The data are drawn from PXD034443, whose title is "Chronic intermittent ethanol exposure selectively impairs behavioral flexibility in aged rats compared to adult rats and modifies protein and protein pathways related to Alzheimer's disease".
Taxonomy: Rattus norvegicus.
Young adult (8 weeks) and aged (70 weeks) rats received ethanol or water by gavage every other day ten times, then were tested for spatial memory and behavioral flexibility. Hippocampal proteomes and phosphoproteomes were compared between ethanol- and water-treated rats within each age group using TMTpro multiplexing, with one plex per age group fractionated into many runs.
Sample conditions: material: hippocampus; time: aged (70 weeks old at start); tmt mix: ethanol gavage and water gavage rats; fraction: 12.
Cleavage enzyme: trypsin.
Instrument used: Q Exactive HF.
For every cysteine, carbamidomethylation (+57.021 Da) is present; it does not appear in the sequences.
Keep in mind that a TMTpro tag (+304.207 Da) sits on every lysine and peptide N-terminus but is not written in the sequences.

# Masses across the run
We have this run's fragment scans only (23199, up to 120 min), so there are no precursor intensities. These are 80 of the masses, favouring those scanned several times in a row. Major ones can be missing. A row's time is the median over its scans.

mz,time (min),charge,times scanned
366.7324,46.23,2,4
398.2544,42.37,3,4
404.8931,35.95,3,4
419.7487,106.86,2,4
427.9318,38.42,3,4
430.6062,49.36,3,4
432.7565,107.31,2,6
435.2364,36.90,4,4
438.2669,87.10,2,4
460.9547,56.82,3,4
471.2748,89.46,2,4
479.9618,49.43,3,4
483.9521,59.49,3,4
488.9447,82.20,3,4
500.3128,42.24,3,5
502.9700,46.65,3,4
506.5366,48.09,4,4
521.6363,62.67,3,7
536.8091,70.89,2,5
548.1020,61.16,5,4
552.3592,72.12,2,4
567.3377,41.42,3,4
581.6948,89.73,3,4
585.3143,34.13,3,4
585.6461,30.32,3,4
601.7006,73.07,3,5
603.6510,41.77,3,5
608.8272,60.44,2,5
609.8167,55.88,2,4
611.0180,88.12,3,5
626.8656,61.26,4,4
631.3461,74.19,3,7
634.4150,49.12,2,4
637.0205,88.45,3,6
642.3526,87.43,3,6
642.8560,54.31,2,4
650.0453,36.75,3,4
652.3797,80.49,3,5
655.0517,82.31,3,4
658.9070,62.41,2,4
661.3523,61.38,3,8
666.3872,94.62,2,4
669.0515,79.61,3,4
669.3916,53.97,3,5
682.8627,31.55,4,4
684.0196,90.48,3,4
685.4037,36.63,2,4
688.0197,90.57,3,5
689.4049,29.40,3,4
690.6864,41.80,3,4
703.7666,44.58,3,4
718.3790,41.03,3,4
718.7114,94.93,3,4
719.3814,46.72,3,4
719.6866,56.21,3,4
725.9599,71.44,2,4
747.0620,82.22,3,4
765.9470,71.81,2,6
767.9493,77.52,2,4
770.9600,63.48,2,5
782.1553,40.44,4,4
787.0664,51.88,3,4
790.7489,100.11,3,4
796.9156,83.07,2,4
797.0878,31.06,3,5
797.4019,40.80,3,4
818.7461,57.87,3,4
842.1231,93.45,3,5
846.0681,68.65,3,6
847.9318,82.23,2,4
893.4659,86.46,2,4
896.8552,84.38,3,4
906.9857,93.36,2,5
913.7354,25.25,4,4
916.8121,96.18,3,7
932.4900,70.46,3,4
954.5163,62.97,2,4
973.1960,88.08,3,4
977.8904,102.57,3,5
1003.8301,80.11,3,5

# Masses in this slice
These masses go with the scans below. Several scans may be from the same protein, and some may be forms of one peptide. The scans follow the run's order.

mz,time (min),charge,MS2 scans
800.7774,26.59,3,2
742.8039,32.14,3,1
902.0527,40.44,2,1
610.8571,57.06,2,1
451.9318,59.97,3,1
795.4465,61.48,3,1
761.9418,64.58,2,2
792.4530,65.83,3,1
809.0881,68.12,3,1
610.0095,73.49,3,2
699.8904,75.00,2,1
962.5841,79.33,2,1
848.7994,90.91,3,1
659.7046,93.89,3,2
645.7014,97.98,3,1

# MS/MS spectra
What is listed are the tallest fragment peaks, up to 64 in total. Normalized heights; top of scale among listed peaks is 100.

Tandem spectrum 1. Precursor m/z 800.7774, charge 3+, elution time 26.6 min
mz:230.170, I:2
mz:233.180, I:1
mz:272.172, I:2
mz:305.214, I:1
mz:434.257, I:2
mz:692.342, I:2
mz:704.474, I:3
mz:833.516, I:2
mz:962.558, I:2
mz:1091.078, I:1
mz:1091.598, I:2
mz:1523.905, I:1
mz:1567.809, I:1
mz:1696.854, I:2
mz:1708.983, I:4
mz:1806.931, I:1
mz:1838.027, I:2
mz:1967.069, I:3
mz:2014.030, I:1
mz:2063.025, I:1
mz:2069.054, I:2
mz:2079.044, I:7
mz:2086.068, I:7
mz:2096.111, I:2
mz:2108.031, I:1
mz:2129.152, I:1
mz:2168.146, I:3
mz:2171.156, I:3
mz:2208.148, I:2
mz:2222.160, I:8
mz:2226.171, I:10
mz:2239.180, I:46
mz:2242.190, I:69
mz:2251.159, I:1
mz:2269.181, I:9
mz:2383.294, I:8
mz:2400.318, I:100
First choice: EEEGQKEEEKPR (high)
Source protein: PC4 and SFRS1-interacting protein (Psip1, Q812D1)
Peak assignments: 272.172 is y(2), 305.214 is cleaved tag, 434.257 is b(1), 692.342 is b(3), 704.474 is y(3), 833.516 is y(4), 962.558 is y(5), 1091.598 is y(6), 1523.905 is y(7), 1567.809 is b(8), 1696.854 is b(9), 1708.983 is y(9), 1838.027 is y(10), 1967.069 is y(11), 2129.152 is b(10), 2400.318 is p

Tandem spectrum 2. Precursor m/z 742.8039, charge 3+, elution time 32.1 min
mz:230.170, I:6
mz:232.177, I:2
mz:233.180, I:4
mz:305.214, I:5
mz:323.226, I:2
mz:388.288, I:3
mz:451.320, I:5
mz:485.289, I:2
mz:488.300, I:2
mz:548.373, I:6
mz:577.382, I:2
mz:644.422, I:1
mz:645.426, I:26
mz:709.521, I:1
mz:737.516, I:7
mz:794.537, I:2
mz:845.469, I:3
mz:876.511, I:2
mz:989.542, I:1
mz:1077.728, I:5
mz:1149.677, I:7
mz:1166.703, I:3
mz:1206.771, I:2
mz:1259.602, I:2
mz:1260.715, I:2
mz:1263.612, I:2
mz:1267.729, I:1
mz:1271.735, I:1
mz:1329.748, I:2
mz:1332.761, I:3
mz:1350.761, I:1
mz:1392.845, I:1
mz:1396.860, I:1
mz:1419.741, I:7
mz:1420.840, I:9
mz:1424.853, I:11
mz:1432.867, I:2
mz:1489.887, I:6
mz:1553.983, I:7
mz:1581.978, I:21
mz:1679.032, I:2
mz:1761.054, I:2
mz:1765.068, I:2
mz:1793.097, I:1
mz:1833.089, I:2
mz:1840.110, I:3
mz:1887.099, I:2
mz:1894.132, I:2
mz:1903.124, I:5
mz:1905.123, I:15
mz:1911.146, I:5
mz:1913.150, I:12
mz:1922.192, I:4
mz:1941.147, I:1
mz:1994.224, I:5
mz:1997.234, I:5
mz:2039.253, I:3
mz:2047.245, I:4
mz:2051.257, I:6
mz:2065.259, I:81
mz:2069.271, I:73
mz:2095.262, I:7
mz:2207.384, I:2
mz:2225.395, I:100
First choice: KGPEEKPPK (very high)
Source protein: PC4 and SFRS1-interacting protein (Psip1, Q812D1)
Peak assignments: 305.214 is cleaved tag, 451.320 is y(1), 548.373 is y(2), 645.426 is y(3), 709.521 is a(1), 737.516 is b(1), 794.537 is b(2), 1077.728 is y(4), 1149.677 is b(5), 1206.771 is y(5), 1432.867 is y(7), 1489.887 is y(8), 1553.983 is a(6), 1581.978 is b(6), 1679.032 is b(7)

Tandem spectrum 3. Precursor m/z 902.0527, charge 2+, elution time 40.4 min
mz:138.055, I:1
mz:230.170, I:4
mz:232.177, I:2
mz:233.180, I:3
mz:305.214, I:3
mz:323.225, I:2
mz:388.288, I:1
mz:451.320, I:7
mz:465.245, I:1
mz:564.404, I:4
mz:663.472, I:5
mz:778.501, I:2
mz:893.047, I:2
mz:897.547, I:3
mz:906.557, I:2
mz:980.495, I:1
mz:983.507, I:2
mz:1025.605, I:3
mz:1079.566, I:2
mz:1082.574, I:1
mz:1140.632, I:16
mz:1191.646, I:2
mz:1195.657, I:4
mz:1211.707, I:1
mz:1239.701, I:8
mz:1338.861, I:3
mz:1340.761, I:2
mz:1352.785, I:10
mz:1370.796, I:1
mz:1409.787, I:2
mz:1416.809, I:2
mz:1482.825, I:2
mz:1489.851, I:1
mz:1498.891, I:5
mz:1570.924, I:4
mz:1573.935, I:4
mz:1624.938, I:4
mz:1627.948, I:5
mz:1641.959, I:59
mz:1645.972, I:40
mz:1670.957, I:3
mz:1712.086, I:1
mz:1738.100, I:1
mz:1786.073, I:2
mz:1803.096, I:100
First choice: CKQDVLK (very high)
Source protein: Protein kinase C and casein kinase substrate in neurons 2 protein (Pacsin2, Q9QY17)
Peak assignments: 305.214 is cleaved tag, 451.320 is y(1), 465.245 is b(1), 564.404 is y(2), 663.472 is y(3), 778.501 is y(4), 893.047 is p-H2O²⁺, 897.547 is b(2), 906.557 is y(5), 1025.605 is b(3), 1140.632 is b(4), 1211.707 is a(5), 1239.701 is b(5), 1338.861 is y(6), 1352.785 is b(6), 1803.096 is p

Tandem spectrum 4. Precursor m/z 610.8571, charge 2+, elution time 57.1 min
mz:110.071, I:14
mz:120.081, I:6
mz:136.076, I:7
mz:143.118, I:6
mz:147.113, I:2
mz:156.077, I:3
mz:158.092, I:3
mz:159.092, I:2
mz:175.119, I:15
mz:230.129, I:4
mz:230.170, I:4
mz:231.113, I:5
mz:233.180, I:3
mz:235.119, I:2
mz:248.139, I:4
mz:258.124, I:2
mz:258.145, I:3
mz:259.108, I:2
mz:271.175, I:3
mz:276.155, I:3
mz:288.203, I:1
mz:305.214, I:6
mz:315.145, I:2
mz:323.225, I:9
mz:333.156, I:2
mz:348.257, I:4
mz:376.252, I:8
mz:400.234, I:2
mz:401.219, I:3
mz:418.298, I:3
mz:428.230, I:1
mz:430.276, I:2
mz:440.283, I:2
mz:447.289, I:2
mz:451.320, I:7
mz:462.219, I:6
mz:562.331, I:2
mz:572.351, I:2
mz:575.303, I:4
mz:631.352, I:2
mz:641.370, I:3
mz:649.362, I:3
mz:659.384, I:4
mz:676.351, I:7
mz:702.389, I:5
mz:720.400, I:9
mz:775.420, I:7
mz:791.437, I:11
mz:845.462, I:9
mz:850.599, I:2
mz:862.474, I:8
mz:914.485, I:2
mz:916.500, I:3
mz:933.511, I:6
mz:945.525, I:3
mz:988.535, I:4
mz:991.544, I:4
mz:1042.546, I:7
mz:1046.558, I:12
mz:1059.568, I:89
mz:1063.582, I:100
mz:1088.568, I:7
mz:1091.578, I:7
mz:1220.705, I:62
First choice: AWSAAAALR (very high)
Source protein: Adenylyltransferase and sulfurtransferase MOCS3 (Mocs3, A0ABK0L1R3)
Peak assignments: 158.092 is y(1)-NH3, 159.092 is immonium W, 175.119 is y(1), 271.175 is y(2)-NH3, 288.203 is y(2), 305.214 is cleaved tag, 348.257 is a(1), 376.252 is b(1), 430.276 is y(4), 562.331 is b(2), 572.351 is y(6), 631.352 is b(3)-H2O, 641.370 is y(7)-H2O, 649.362 is b(3), 659.384 is y(7), 702.389 is b(4)-H2O, 720.400 is b(4), 791.437 is b(5), 845.462 is y(8), 862.474 is b(6), 933.511 is b(7), 1220.705 is p

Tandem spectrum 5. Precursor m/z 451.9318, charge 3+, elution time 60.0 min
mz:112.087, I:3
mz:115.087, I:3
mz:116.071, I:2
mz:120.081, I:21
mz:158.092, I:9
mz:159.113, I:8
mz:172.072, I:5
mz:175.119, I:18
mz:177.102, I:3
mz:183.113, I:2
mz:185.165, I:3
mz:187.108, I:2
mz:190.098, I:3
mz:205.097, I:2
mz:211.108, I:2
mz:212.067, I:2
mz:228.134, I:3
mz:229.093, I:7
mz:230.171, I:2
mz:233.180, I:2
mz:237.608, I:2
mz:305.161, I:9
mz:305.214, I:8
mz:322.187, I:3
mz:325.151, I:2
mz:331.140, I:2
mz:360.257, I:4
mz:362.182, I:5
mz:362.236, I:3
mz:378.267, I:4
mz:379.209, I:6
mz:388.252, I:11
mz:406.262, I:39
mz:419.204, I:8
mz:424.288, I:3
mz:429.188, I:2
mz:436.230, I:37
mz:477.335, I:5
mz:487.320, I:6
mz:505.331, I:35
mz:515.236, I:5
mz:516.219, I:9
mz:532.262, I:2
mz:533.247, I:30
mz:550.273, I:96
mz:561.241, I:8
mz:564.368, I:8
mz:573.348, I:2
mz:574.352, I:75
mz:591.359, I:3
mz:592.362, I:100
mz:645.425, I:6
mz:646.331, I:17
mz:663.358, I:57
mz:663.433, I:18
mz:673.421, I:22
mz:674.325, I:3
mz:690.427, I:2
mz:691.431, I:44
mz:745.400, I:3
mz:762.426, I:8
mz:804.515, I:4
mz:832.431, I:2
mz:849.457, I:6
First choice: TVSVLNGGFR (very high)
Source protein: Thiosulfate sulfurtransferase (Tst, P24329)
Peak assignments: 112.087 is immonium R-NH3, 120.081 is immonium F, 158.092 is y(1)-NH3, 159.113 is internal VS-CO, 172.072 is internal NG, 175.119 is y(1), 177.102 is internal GF-CO, 187.108 is internal VS, 205.097 is internal GF, 228.134 is internal LN, 229.093 is internal NGG, 305.161 is y(2)-NH3, 305.214 is cleaved tag, 322.187 is y(2), 362.182 is y(3)-NH3, 378.267 is a(1), 379.209 is y(3), 406.262 is b(1), 419.204 is y(4)-NH3, 436.230 is y(4), 477.335 is a(2), 487.320 is b(2)-H2O, 505.331 is b(2), 533.247 is y(5)-NH3, 550.273 is y(5), 564.368 is a(3), 574.352 is b(3)-H2O, 592.362 is b(3), 646.331 is y(6)-NH3, 663.358 is y(6), 663.433 is a(4), 673.421 is b(4)-H2O, 691.431 is b(4), 745.400 is y(7)-NH3, 762.426 is y(7), 804.515 is b(5), 832.431 is y(8)-NH3, 849.457 is y(8)

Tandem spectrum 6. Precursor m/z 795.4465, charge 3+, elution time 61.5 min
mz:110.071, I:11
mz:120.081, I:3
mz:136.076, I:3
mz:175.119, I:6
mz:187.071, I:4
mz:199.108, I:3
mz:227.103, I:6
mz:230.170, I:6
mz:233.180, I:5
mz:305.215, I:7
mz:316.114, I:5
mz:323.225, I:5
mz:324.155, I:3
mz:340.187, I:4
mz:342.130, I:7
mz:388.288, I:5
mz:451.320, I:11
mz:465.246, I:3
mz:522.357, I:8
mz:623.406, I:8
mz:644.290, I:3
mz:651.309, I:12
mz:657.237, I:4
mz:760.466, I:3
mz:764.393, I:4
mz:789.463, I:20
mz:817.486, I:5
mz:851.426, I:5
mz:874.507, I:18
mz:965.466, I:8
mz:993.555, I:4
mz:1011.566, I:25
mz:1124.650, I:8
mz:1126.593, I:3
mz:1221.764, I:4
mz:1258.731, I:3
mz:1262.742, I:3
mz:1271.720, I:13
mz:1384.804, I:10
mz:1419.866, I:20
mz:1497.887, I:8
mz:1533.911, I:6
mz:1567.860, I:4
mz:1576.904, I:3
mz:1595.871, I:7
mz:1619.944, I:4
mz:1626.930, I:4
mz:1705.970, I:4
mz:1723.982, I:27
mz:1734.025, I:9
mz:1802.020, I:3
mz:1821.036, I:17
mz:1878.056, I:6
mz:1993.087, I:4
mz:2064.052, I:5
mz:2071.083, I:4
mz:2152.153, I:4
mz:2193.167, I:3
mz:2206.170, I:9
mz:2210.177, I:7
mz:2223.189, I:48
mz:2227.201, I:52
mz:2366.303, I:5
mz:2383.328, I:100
First choice: CADLSNPTKPLQLYR (very high)
Source protein: 3',5'-cyclic-AMP phosphodiesterase 4D (Pde4d, P14270)
Peak assignments: 136.076 is immonium Y, 175.119 is y(1), 305.215 is cleaved tag, 465.246 is b(1), 651.309 is b(3), 764.393 is b(4), 789.463 is y(6), 851.426 is b(5), 965.466 is b(6), 1221.764 is y(7), 1419.866 is y(9), 1533.911 is y(10), 1595.871 is b(9), 1734.025 is y(12)

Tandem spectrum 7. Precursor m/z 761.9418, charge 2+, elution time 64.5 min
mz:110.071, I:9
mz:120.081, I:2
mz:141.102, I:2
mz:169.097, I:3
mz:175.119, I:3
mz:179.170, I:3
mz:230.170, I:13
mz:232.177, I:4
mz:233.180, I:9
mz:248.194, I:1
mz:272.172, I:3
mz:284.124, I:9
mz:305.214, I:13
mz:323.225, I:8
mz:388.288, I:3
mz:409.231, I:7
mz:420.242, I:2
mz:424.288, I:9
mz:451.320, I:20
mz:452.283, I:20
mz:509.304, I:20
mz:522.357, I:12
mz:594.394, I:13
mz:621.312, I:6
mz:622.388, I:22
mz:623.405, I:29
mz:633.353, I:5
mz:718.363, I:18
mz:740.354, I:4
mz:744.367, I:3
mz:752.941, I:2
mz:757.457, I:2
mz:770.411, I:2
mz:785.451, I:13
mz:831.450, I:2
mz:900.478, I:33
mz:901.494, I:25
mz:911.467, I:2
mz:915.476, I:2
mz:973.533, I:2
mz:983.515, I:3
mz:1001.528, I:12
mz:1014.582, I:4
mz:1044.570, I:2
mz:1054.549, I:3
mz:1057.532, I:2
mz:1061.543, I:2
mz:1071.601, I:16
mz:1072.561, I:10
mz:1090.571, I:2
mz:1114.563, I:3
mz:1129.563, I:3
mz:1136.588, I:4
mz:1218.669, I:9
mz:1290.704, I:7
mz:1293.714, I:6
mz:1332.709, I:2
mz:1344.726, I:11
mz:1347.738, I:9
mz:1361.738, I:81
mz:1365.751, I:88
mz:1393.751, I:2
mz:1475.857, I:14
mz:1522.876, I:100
First choice: FGIYDTAK (very high)
Source protein: ADP/ATP translocase 2 (Slc25a5, Q09073)
Peak assignments: 120.081 is immonium F, 305.214 is cleaved tag, 424.288 is a(1), 451.320 is y(1), 452.283 is b(1), 509.304 is b(2), 522.357 is y(2), 594.394 is a(3), 622.388 is b(3), 623.405 is y(3), 752.941 is p-H2O²⁺, 757.457 is a(4), 785.451 is b(4), 900.478 is b(5), 901.494 is y(5), 973.533 is a(6), 983.515 is b(6)-H2O, 1001.528 is b(6), 1014.582 is y(6), 1044.570 is a(7), 1054.549 is b(7)-H2O, 1071.601 is y(7), 1072.561 is b(7), 1522.876 is p

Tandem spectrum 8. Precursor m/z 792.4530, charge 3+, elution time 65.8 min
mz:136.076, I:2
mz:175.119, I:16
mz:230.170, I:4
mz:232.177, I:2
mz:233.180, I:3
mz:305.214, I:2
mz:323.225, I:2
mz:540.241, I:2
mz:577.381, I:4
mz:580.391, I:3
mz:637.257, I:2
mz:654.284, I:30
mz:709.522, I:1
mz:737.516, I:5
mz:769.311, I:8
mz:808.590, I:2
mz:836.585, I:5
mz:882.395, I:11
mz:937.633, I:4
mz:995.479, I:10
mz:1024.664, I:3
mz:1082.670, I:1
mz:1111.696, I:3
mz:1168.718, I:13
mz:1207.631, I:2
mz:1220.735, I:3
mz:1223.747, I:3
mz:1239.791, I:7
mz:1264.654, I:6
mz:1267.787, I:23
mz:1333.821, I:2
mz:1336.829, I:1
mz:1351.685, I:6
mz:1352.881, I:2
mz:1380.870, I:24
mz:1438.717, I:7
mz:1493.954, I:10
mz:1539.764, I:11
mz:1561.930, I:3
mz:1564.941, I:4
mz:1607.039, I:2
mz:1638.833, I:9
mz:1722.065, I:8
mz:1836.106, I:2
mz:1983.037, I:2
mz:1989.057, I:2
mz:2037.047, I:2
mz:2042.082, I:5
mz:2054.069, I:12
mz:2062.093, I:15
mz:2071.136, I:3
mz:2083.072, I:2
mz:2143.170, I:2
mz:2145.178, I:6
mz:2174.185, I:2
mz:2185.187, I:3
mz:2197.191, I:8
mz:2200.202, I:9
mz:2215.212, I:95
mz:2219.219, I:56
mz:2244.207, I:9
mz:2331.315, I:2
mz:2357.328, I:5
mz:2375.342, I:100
First choice: KVTSSGVLLLDNYSDR (very high)
Source protein: 3',5'-cyclic-AMP phosphodiesterase 4D (Pde4d, P14270) (or a close relative)
Peak assignments: 136.076 is immonium Y, 175.119 is y(1), 305.214 is cleaved tag, 540.241 is y(4), 637.257 is y(5)-NH3, 654.284 is y(5), 709.522 is a(1), 737.516 is b(1), 769.311 is y(6), 808.590 is a(2), 836.585 is b(2), 882.395 is y(7), 937.633 is b(3), 995.479 is y(8), 1024.664 is b(4), 1111.696 is b(5), 1168.718 is b(6), 1207.631 is y(10), 1239.791 is a(7), 1264.654 is y(11), 1267.787 is b(7), 1351.685 is y(12), 1352.881 is a(8), 1380.870 is b(8), 1438.717 is y(13), 1493.954 is b(9), 1539.764 is y(14), 1607.039 is b(10), 1638.833 is y(15), 1722.065 is b(11), 1836.106 is b(12), 2375.342 is p

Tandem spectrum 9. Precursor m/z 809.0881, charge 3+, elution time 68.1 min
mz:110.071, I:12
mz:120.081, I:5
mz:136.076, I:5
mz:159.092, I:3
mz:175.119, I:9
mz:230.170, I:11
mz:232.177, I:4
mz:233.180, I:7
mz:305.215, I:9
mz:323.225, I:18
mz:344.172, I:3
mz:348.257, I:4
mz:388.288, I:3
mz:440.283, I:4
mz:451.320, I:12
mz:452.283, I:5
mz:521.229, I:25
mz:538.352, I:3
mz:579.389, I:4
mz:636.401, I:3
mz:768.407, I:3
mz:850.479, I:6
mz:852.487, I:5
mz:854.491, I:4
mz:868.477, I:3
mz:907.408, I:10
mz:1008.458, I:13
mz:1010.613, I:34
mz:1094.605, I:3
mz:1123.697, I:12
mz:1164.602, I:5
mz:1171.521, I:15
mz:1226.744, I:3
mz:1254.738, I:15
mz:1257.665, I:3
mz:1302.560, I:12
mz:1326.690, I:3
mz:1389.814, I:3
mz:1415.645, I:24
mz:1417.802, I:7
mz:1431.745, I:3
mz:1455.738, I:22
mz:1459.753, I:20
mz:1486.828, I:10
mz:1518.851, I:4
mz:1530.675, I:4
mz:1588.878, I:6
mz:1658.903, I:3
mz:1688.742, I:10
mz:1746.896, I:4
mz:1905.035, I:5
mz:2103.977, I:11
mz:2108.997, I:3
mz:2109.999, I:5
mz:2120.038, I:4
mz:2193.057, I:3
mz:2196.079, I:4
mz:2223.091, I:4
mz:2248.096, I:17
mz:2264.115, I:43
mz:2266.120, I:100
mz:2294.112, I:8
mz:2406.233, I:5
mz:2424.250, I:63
First choice: KGTDIMYTGTLDCWR (very high)
Source protein: ADP/ATP translocase 2 (Slc25a5, Q09073)
Peak assignments: 136.076 is immonium Y, 159.092 is immonium W, 175.119 is y(1), 305.215 is cleaved tag, 344.172 is y(2)-NH3, 521.229 is y(3), 907.408 is y(7), 1008.458 is y(8), 1010.613 is b(4), 1123.697 is b(5), 1171.521 is y(9), 1226.744 is a(6), 1254.738 is b(6), 1302.560 is y(10), 1389.814 is a(7), 1415.645 is y(11), 1417.802 is b(7), 1518.851 is b(8), 1530.675 is y(12), 1658.903 is b(10)-H2O, 1688.742 is y(14), 1905.035 is b(12)

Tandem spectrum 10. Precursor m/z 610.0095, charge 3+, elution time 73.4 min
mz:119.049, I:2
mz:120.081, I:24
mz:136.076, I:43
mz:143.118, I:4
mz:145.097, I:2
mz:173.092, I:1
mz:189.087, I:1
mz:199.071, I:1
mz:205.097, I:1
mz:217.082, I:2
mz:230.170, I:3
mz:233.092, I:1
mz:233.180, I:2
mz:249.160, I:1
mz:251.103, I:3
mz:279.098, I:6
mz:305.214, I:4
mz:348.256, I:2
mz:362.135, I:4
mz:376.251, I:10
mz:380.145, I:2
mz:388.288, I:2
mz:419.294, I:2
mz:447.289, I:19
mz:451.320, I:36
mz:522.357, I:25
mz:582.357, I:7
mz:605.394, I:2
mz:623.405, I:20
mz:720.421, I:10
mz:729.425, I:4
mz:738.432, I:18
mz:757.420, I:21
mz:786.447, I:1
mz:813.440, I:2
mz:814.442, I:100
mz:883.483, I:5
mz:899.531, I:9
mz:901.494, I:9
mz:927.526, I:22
Against scan 7, the neutral mass is about 305.14 Da heavier. The peaks in common include that scan's y(1), y(2), y(3) and y(5). Moved by the same mass: that scan's b(1) to 757.420 (b(4) here), b(2) to 814.442 (b(5) here), b(3) to 927.526 (b(6) here).
First choice: AAYFGIYDTAK (very high)
Source protein: ADP/ATP translocase 2 (Slc25a5, Q09073)
Peak assignments: 120.081 is immonium F, 136.076 is immonium Y, 145.097 is internal TA-CO, 173.092 is internal TA, 189.087 is internal DT-CO, 199.071 is internal DT-H2O, 205.097 is internal FG, 217.082 is internal DT, 251.103 is internal YD-CO, 279.098 is internal YD, 305.214 is cleaved tag, 348.256 is a(1), 362.135 is internal YDT-H2O, 376.251 is b(1), 380.145 is internal YDT, 419.294 is a(2), 447.289 is b(2), 451.320 is y(1), 522.357 is y(2), 582.357 is a(3), 605.394 is y(3)-H2O, 623.405 is y(3), 720.421 is y(4)-H2O, 729.425 is a(4), 738.432 is y(4), 757.420 is b(4), 786.447 is a(5), 814.442 is b(5), 883.483 is y(5)-H2O, 899.531 is a(6), 901.494 is y(5), 927.526 is b(6)

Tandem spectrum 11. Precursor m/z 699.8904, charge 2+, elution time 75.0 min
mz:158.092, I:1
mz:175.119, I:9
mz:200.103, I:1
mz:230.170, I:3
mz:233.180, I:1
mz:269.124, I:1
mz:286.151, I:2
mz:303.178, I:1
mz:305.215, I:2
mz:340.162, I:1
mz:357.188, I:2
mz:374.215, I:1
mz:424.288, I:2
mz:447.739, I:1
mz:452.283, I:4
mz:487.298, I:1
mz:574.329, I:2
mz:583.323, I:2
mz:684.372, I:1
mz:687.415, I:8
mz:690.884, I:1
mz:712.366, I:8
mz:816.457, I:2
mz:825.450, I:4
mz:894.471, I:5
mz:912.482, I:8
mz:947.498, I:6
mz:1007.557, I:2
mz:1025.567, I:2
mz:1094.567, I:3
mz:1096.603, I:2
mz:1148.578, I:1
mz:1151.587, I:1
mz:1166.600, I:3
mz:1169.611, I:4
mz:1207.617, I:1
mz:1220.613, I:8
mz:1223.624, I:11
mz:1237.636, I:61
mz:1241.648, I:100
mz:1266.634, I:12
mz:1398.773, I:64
First choice: FMELSLAQR (very high)
Source protein: Prefoldin subunit 3 (Vbp1, A6KU95)
Peak assignments: 158.092 is y(1)-NH3, 175.119 is y(1), 286.151 is y(2)-NH3, 303.178 is y(2), 305.215 is cleaved tag, 357.188 is y(3)-NH3, 374.215 is y(3), 424.288 is a(1), 452.283 is b(1), 487.298 is y(4), 574.329 is y(5), 583.323 is b(2), 684.372 is a(3), 687.415 is y(6), 690.884 is p-H2O²⁺, 712.366 is b(3), 816.457 is y(7), 825.450 is b(4), 894.471 is b(5)-H2O, 912.482 is b(5), 947.498 is y(8), 1007.557 is b(6)-H2O, 1025.567 is b(6), 1096.603 is b(7), 1398.773 is p

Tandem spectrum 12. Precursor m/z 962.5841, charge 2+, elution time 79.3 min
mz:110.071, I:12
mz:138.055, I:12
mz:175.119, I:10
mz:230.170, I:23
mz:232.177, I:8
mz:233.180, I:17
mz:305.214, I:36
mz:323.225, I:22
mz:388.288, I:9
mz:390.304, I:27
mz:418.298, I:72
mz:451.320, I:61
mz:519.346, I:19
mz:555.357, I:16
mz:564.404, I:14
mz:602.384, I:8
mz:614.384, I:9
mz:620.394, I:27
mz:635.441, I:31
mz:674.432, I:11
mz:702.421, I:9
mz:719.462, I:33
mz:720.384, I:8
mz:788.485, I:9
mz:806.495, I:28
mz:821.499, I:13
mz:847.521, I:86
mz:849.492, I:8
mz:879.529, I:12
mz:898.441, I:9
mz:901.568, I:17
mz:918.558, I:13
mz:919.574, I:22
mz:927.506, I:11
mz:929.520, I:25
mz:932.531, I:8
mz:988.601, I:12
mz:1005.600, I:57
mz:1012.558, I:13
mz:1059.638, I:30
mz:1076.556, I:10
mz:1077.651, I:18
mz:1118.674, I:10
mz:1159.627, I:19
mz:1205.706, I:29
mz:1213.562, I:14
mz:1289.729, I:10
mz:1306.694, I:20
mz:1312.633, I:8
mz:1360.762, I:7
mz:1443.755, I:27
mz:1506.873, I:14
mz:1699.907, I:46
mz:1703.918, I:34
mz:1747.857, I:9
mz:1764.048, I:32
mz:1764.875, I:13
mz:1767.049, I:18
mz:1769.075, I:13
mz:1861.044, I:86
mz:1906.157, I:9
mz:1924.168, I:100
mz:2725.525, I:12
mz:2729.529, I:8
First choice: ITTVSLSAPDALK (very high)
Source protein: Sortilin-related receptor (Sorl1, P0DSP1)
Peak assignments: 305.214 is cleaved tag, 390.304 is a(1), 418.298 is b(1), 451.320 is y(1), 519.346 is b(2), 564.404 is y(2), 602.384 is b(3)-H2O, 620.394 is b(3), 635.441 is y(3), 719.462 is b(4), 788.485 is b(5)-H2O, 806.495 is b(5), 847.521 is y(5), 901.568 is b(6)-H2O, 918.558 is y(6), 919.574 is b(6), 988.601 is b(7)-H2O, 1059.638 is b(8)-H2O, 1077.651 is b(8), 1118.674 is y(8), 1205.706 is y(9), 1289.729 is b(10), 1360.762 is b(11), 1506.873 is y(12), 1924.168 is p

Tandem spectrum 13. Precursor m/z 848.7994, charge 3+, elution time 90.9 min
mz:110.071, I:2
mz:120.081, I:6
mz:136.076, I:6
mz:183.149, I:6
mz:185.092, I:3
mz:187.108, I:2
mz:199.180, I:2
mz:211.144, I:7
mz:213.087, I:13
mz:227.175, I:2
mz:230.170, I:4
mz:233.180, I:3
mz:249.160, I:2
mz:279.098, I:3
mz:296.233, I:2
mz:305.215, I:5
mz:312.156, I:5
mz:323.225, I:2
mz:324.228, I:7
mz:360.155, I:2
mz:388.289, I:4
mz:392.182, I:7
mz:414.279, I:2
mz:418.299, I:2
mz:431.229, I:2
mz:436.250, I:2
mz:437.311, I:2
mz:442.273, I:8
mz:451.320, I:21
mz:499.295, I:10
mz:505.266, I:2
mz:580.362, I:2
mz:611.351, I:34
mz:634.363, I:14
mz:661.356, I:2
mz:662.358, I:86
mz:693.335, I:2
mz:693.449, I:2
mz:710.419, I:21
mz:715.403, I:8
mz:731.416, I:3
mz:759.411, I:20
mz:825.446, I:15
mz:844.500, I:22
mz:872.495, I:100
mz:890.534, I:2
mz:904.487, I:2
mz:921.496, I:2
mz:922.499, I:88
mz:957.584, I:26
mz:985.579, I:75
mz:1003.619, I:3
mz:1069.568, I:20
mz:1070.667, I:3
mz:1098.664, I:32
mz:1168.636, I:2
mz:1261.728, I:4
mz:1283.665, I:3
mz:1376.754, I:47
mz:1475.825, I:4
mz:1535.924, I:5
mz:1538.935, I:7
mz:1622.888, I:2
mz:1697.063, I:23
First choice: HGYPLILYDVFPDVCK (very high)
Source protein: 3-hydroxyisobutyrate dehydrogenase, mitochondrial (Hibadh, P29266)
Peak assignments: 110.071 is immonium H, 120.081 is immonium F, 136.076 is immonium Y, 183.149 is internal PL-CO, 185.092 is internal PD-CO, 199.180 is internal LI-CO, 211.144 is internal PL, 213.087 is internal PD, 227.175 is internal LI, 279.098 is internal YD, 305.215 is cleaved tag, 312.156 is internal PDV, 324.228 is internal PLI, 360.155 is internal FPD, 392.182 is internal LYD, 414.279 is a(1), 431.229 is internal GYPL, 437.311 is internal PLIL, 442.273 is b(1), 451.320 is y(1), 499.295 is b(2), 505.266 is internal ILYD, 611.351 is y(2), 634.363 is a(3), 662.358 is b(3), 710.419 is y(3), 715.403 is internal PLILYD, 731.416 is a(4), 759.411 is b(4), 825.446 is y(4), 844.500 is a(5), 872.495 is b(5), 904.487 is y(5)-H2O, 922.499 is y(5), 957.584 is a(6), 985.579 is b(6), 1069.568 is y(6), 1070.667 is a(7), 1098.664 is b(7), 1168.636 is y(7), 1261.728 is b(8), 1283.665 is y(8), 1376.754 is b(9), 1475.825 is b(10), 1622.888 is b(11)

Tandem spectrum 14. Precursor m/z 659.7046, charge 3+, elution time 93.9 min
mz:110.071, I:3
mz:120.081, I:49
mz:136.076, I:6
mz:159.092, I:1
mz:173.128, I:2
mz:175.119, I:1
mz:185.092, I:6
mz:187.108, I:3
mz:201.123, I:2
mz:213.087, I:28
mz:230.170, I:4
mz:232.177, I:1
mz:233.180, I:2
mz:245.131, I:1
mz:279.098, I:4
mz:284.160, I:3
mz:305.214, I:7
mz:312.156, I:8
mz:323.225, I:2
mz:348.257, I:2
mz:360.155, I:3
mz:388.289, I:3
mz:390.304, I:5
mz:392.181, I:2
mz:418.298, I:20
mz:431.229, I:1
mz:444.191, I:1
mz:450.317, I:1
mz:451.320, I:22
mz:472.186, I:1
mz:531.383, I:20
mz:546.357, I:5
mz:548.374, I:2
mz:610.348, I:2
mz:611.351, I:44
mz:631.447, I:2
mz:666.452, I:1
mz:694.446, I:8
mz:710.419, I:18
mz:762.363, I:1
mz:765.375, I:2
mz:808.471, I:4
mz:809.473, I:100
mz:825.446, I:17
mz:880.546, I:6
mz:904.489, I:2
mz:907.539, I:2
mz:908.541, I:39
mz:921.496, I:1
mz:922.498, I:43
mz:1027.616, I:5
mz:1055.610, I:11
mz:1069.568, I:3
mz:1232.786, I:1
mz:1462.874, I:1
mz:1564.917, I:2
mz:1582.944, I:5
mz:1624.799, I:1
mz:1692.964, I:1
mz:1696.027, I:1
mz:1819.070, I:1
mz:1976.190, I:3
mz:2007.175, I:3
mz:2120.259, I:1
Against scan 13, this peptide measures about 567.28 Da lighter. The peaks in common include scan 13's y(1), y(2), y(3), y(4), y(5) and y(6). Moved by the same mass: that scan's b(6) to 418.298 (b(1) here), b(7) to 531.383 (b(2) here), b(8) to 694.446 (b(3) here), b(9) to 809.473 (b(4) here), b(10) to 908.541 (b(5) here).
First choice: ILYDVFPDVCK (very high)
Source protein: 3-hydroxyisobutyrate dehydrogenase, mitochondrial (Hibadh, P29266)
Peak assignments: 120.081 is immonium F, 136.076 is immonium Y, 185.092 is internal PD-CO, 213.087 is internal PD, 279.098 is internal YD, 305.214 is cleaved tag, 312.156 is internal PDV, 360.155 is internal FPD, 390.304 is a(1), 392.181 is internal LYD, 418.298 is b(1), 451.320 is y(1), 472.186 is internal PDVC, 531.383 is b(2), 611.351 is y(2), 666.452 is a(3), 694.446 is b(3), 710.419 is y(3), 809.473 is b(4), 825.446 is y(4), 880.546 is a(5), 904.489 is y(5)-H2O, 908.541 is b(5), 922.498 is y(5), 1027.616 is a(6), 1055.610 is b(6), 1069.568 is y(6)

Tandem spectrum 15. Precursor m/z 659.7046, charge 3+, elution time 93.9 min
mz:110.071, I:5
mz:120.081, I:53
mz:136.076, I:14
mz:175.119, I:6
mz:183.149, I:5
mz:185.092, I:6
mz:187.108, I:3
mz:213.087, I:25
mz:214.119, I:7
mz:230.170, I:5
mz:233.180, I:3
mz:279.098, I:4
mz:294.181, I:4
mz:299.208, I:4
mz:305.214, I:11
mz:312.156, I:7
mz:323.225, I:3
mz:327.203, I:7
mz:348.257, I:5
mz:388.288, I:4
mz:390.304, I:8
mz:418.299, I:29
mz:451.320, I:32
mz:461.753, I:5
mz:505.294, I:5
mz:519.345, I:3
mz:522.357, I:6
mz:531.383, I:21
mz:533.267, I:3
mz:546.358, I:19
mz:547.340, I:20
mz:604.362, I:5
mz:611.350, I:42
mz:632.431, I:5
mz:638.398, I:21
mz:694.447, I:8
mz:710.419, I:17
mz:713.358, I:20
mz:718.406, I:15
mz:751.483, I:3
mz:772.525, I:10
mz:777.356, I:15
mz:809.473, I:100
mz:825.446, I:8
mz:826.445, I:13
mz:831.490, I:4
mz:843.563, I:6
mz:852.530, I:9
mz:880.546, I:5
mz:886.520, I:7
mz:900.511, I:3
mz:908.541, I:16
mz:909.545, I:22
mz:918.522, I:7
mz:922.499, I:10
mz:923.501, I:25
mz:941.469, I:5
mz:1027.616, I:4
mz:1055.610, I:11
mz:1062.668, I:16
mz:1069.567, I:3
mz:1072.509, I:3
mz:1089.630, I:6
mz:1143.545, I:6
The same precursor as scan 14 and at about the same time. Recurring here: that scan's b(5), b(6), y(1), y(2), y(3), y(4), y(5) and y(6).
First choice: ILYDVFPDVCK (very high)
Source protein: 3-hydroxyisobutyrate dehydrogenase, mitochondrial (Hibadh, P29266)
Peak assignments: 120.081 is immonium F, 136.076 is immonium Y, 185.092 is internal PD-CO, 213.087 is internal PD, 279.098 is internal YD, 305.214 is cleaved tag, 312.156 is internal PDV, 390.304 is a(1), 418.299 is b(1), 451.320 is y(1), 461.753 is y(5)²⁺, 531.383 is b(2), 611.350 is y(2), 694.447 is b(3), 710.419 is y(3), 809.473 is b(4), 825.446 is y(4), 880.546 is a(5), 908.541 is b(5), 922.499 is y(5), 1027.616 is a(6), 1055.610 is b(6), 1069.567 is y(6)

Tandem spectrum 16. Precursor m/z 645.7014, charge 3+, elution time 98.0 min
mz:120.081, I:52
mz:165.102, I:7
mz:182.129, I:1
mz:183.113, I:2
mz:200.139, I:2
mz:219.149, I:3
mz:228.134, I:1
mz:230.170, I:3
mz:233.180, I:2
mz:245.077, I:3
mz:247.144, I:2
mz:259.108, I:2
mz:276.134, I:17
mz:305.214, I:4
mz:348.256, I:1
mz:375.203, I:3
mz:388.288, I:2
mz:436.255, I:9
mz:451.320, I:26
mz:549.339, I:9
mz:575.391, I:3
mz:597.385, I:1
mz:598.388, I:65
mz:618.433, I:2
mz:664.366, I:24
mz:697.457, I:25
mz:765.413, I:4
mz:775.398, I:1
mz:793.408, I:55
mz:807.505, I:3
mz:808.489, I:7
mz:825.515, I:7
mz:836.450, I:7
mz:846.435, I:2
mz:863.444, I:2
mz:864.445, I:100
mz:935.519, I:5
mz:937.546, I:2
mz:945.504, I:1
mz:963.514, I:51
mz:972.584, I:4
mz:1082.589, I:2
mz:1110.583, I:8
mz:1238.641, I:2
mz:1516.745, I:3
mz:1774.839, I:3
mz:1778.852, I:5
First choice: MLDEAVFQVFK (very high)
Source protein: Neuron navigator 1 (Nav1, D4A5I4)
Peak assignments: 120.081 is immonium F, 200.139 is internal QV-CO, 219.149 is internal VF-CO, 228.134 is internal QV, 245.077 is internal DE, 247.144 is internal VF, 276.134 is internal FQ, 305.214 is cleaved tag, 375.203 is internal VFQ, 436.255 is b(1), 451.320 is y(1), 549.339 is b(2), 598.388 is y(2), 664.366 is b(3), 697.457 is y(3), 765.413 is a(4), 775.398 is b(4)-H2O, 793.408 is b(4), 807.505 is y(4)-H2O, 808.489 is y(4)-NH3, 825.515 is y(4), 836.450 is a(5), 846.435 is b(5)-H2O, 864.445 is b(5), 935.519 is a(6), 945.504 is b(6)-H2O, 963.514 is b(6), 972.584 is y(5), 1082.589 is a(7), 1110.583 is b(7), 1238.641 is b(8)

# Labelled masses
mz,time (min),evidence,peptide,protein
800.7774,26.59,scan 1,EEEGQKEEEKPR,Psip1
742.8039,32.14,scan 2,KGPEEKPPK,Psip1
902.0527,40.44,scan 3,CKQDVLK,Pacsin2
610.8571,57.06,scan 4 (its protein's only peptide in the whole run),AWSAAAALR,Mocs3 (rests on one peptide)
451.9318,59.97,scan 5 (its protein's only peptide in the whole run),TVSVLNGGFR,Tst (rests on one peptide)
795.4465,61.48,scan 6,CADLSNPTKPLQLYR,Pde4d
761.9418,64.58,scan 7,FGIYDTAK,Slc25a5
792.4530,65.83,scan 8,KVTSSGVLLLDNYSDR,Pde4d (or a close relative)
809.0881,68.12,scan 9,KGTDIMYTGTLDCWR,Slc25a5
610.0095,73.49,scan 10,AAYFGIYDTAK,Slc25a5
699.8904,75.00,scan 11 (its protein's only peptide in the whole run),FMELSLAQR,Vbp1 (rests on one peptide)
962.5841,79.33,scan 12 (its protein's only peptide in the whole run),ITTVSLSAPDALK,Sorl1 (rests on one peptide)
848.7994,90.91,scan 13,HGYPLILYDVFPDVCK,Hibadh
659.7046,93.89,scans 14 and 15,ILYDVFPDVCK,Hibadh
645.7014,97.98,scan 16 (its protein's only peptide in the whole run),MLDEAVFQVFK,Nav1 (rests on one peptide)

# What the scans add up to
- Scans 1 and 2: 2 peptides of PC4 and SFRS1-interacting protein (Psip1, Q812D1). These scans cover residues 219-227 and 233-244 of its 528 residues.
- Scans 6 and 8: 2 peptides of 3',5'-cyclic-AMP phosphodiesterase 4D (Pde4d, P14270). These scans cover residues 588-603 and 613-627 of its 803 residues. 1 of the peptides could also come from a close relative.
- Scans 7, 9 and 10: 3 peptides of ADP/ATP translocase 2 (Slc25a5, Q09073). These scans cover residues 189-199 and 245-259 of its 298 residues.
- Scans 13, 14 and 15: 2 peptides of 3-hydroxyisobutyrate dehydrogenase, mitochondrial (Hibadh, P29266). These scans cover residues 60-75 of its 335 residues.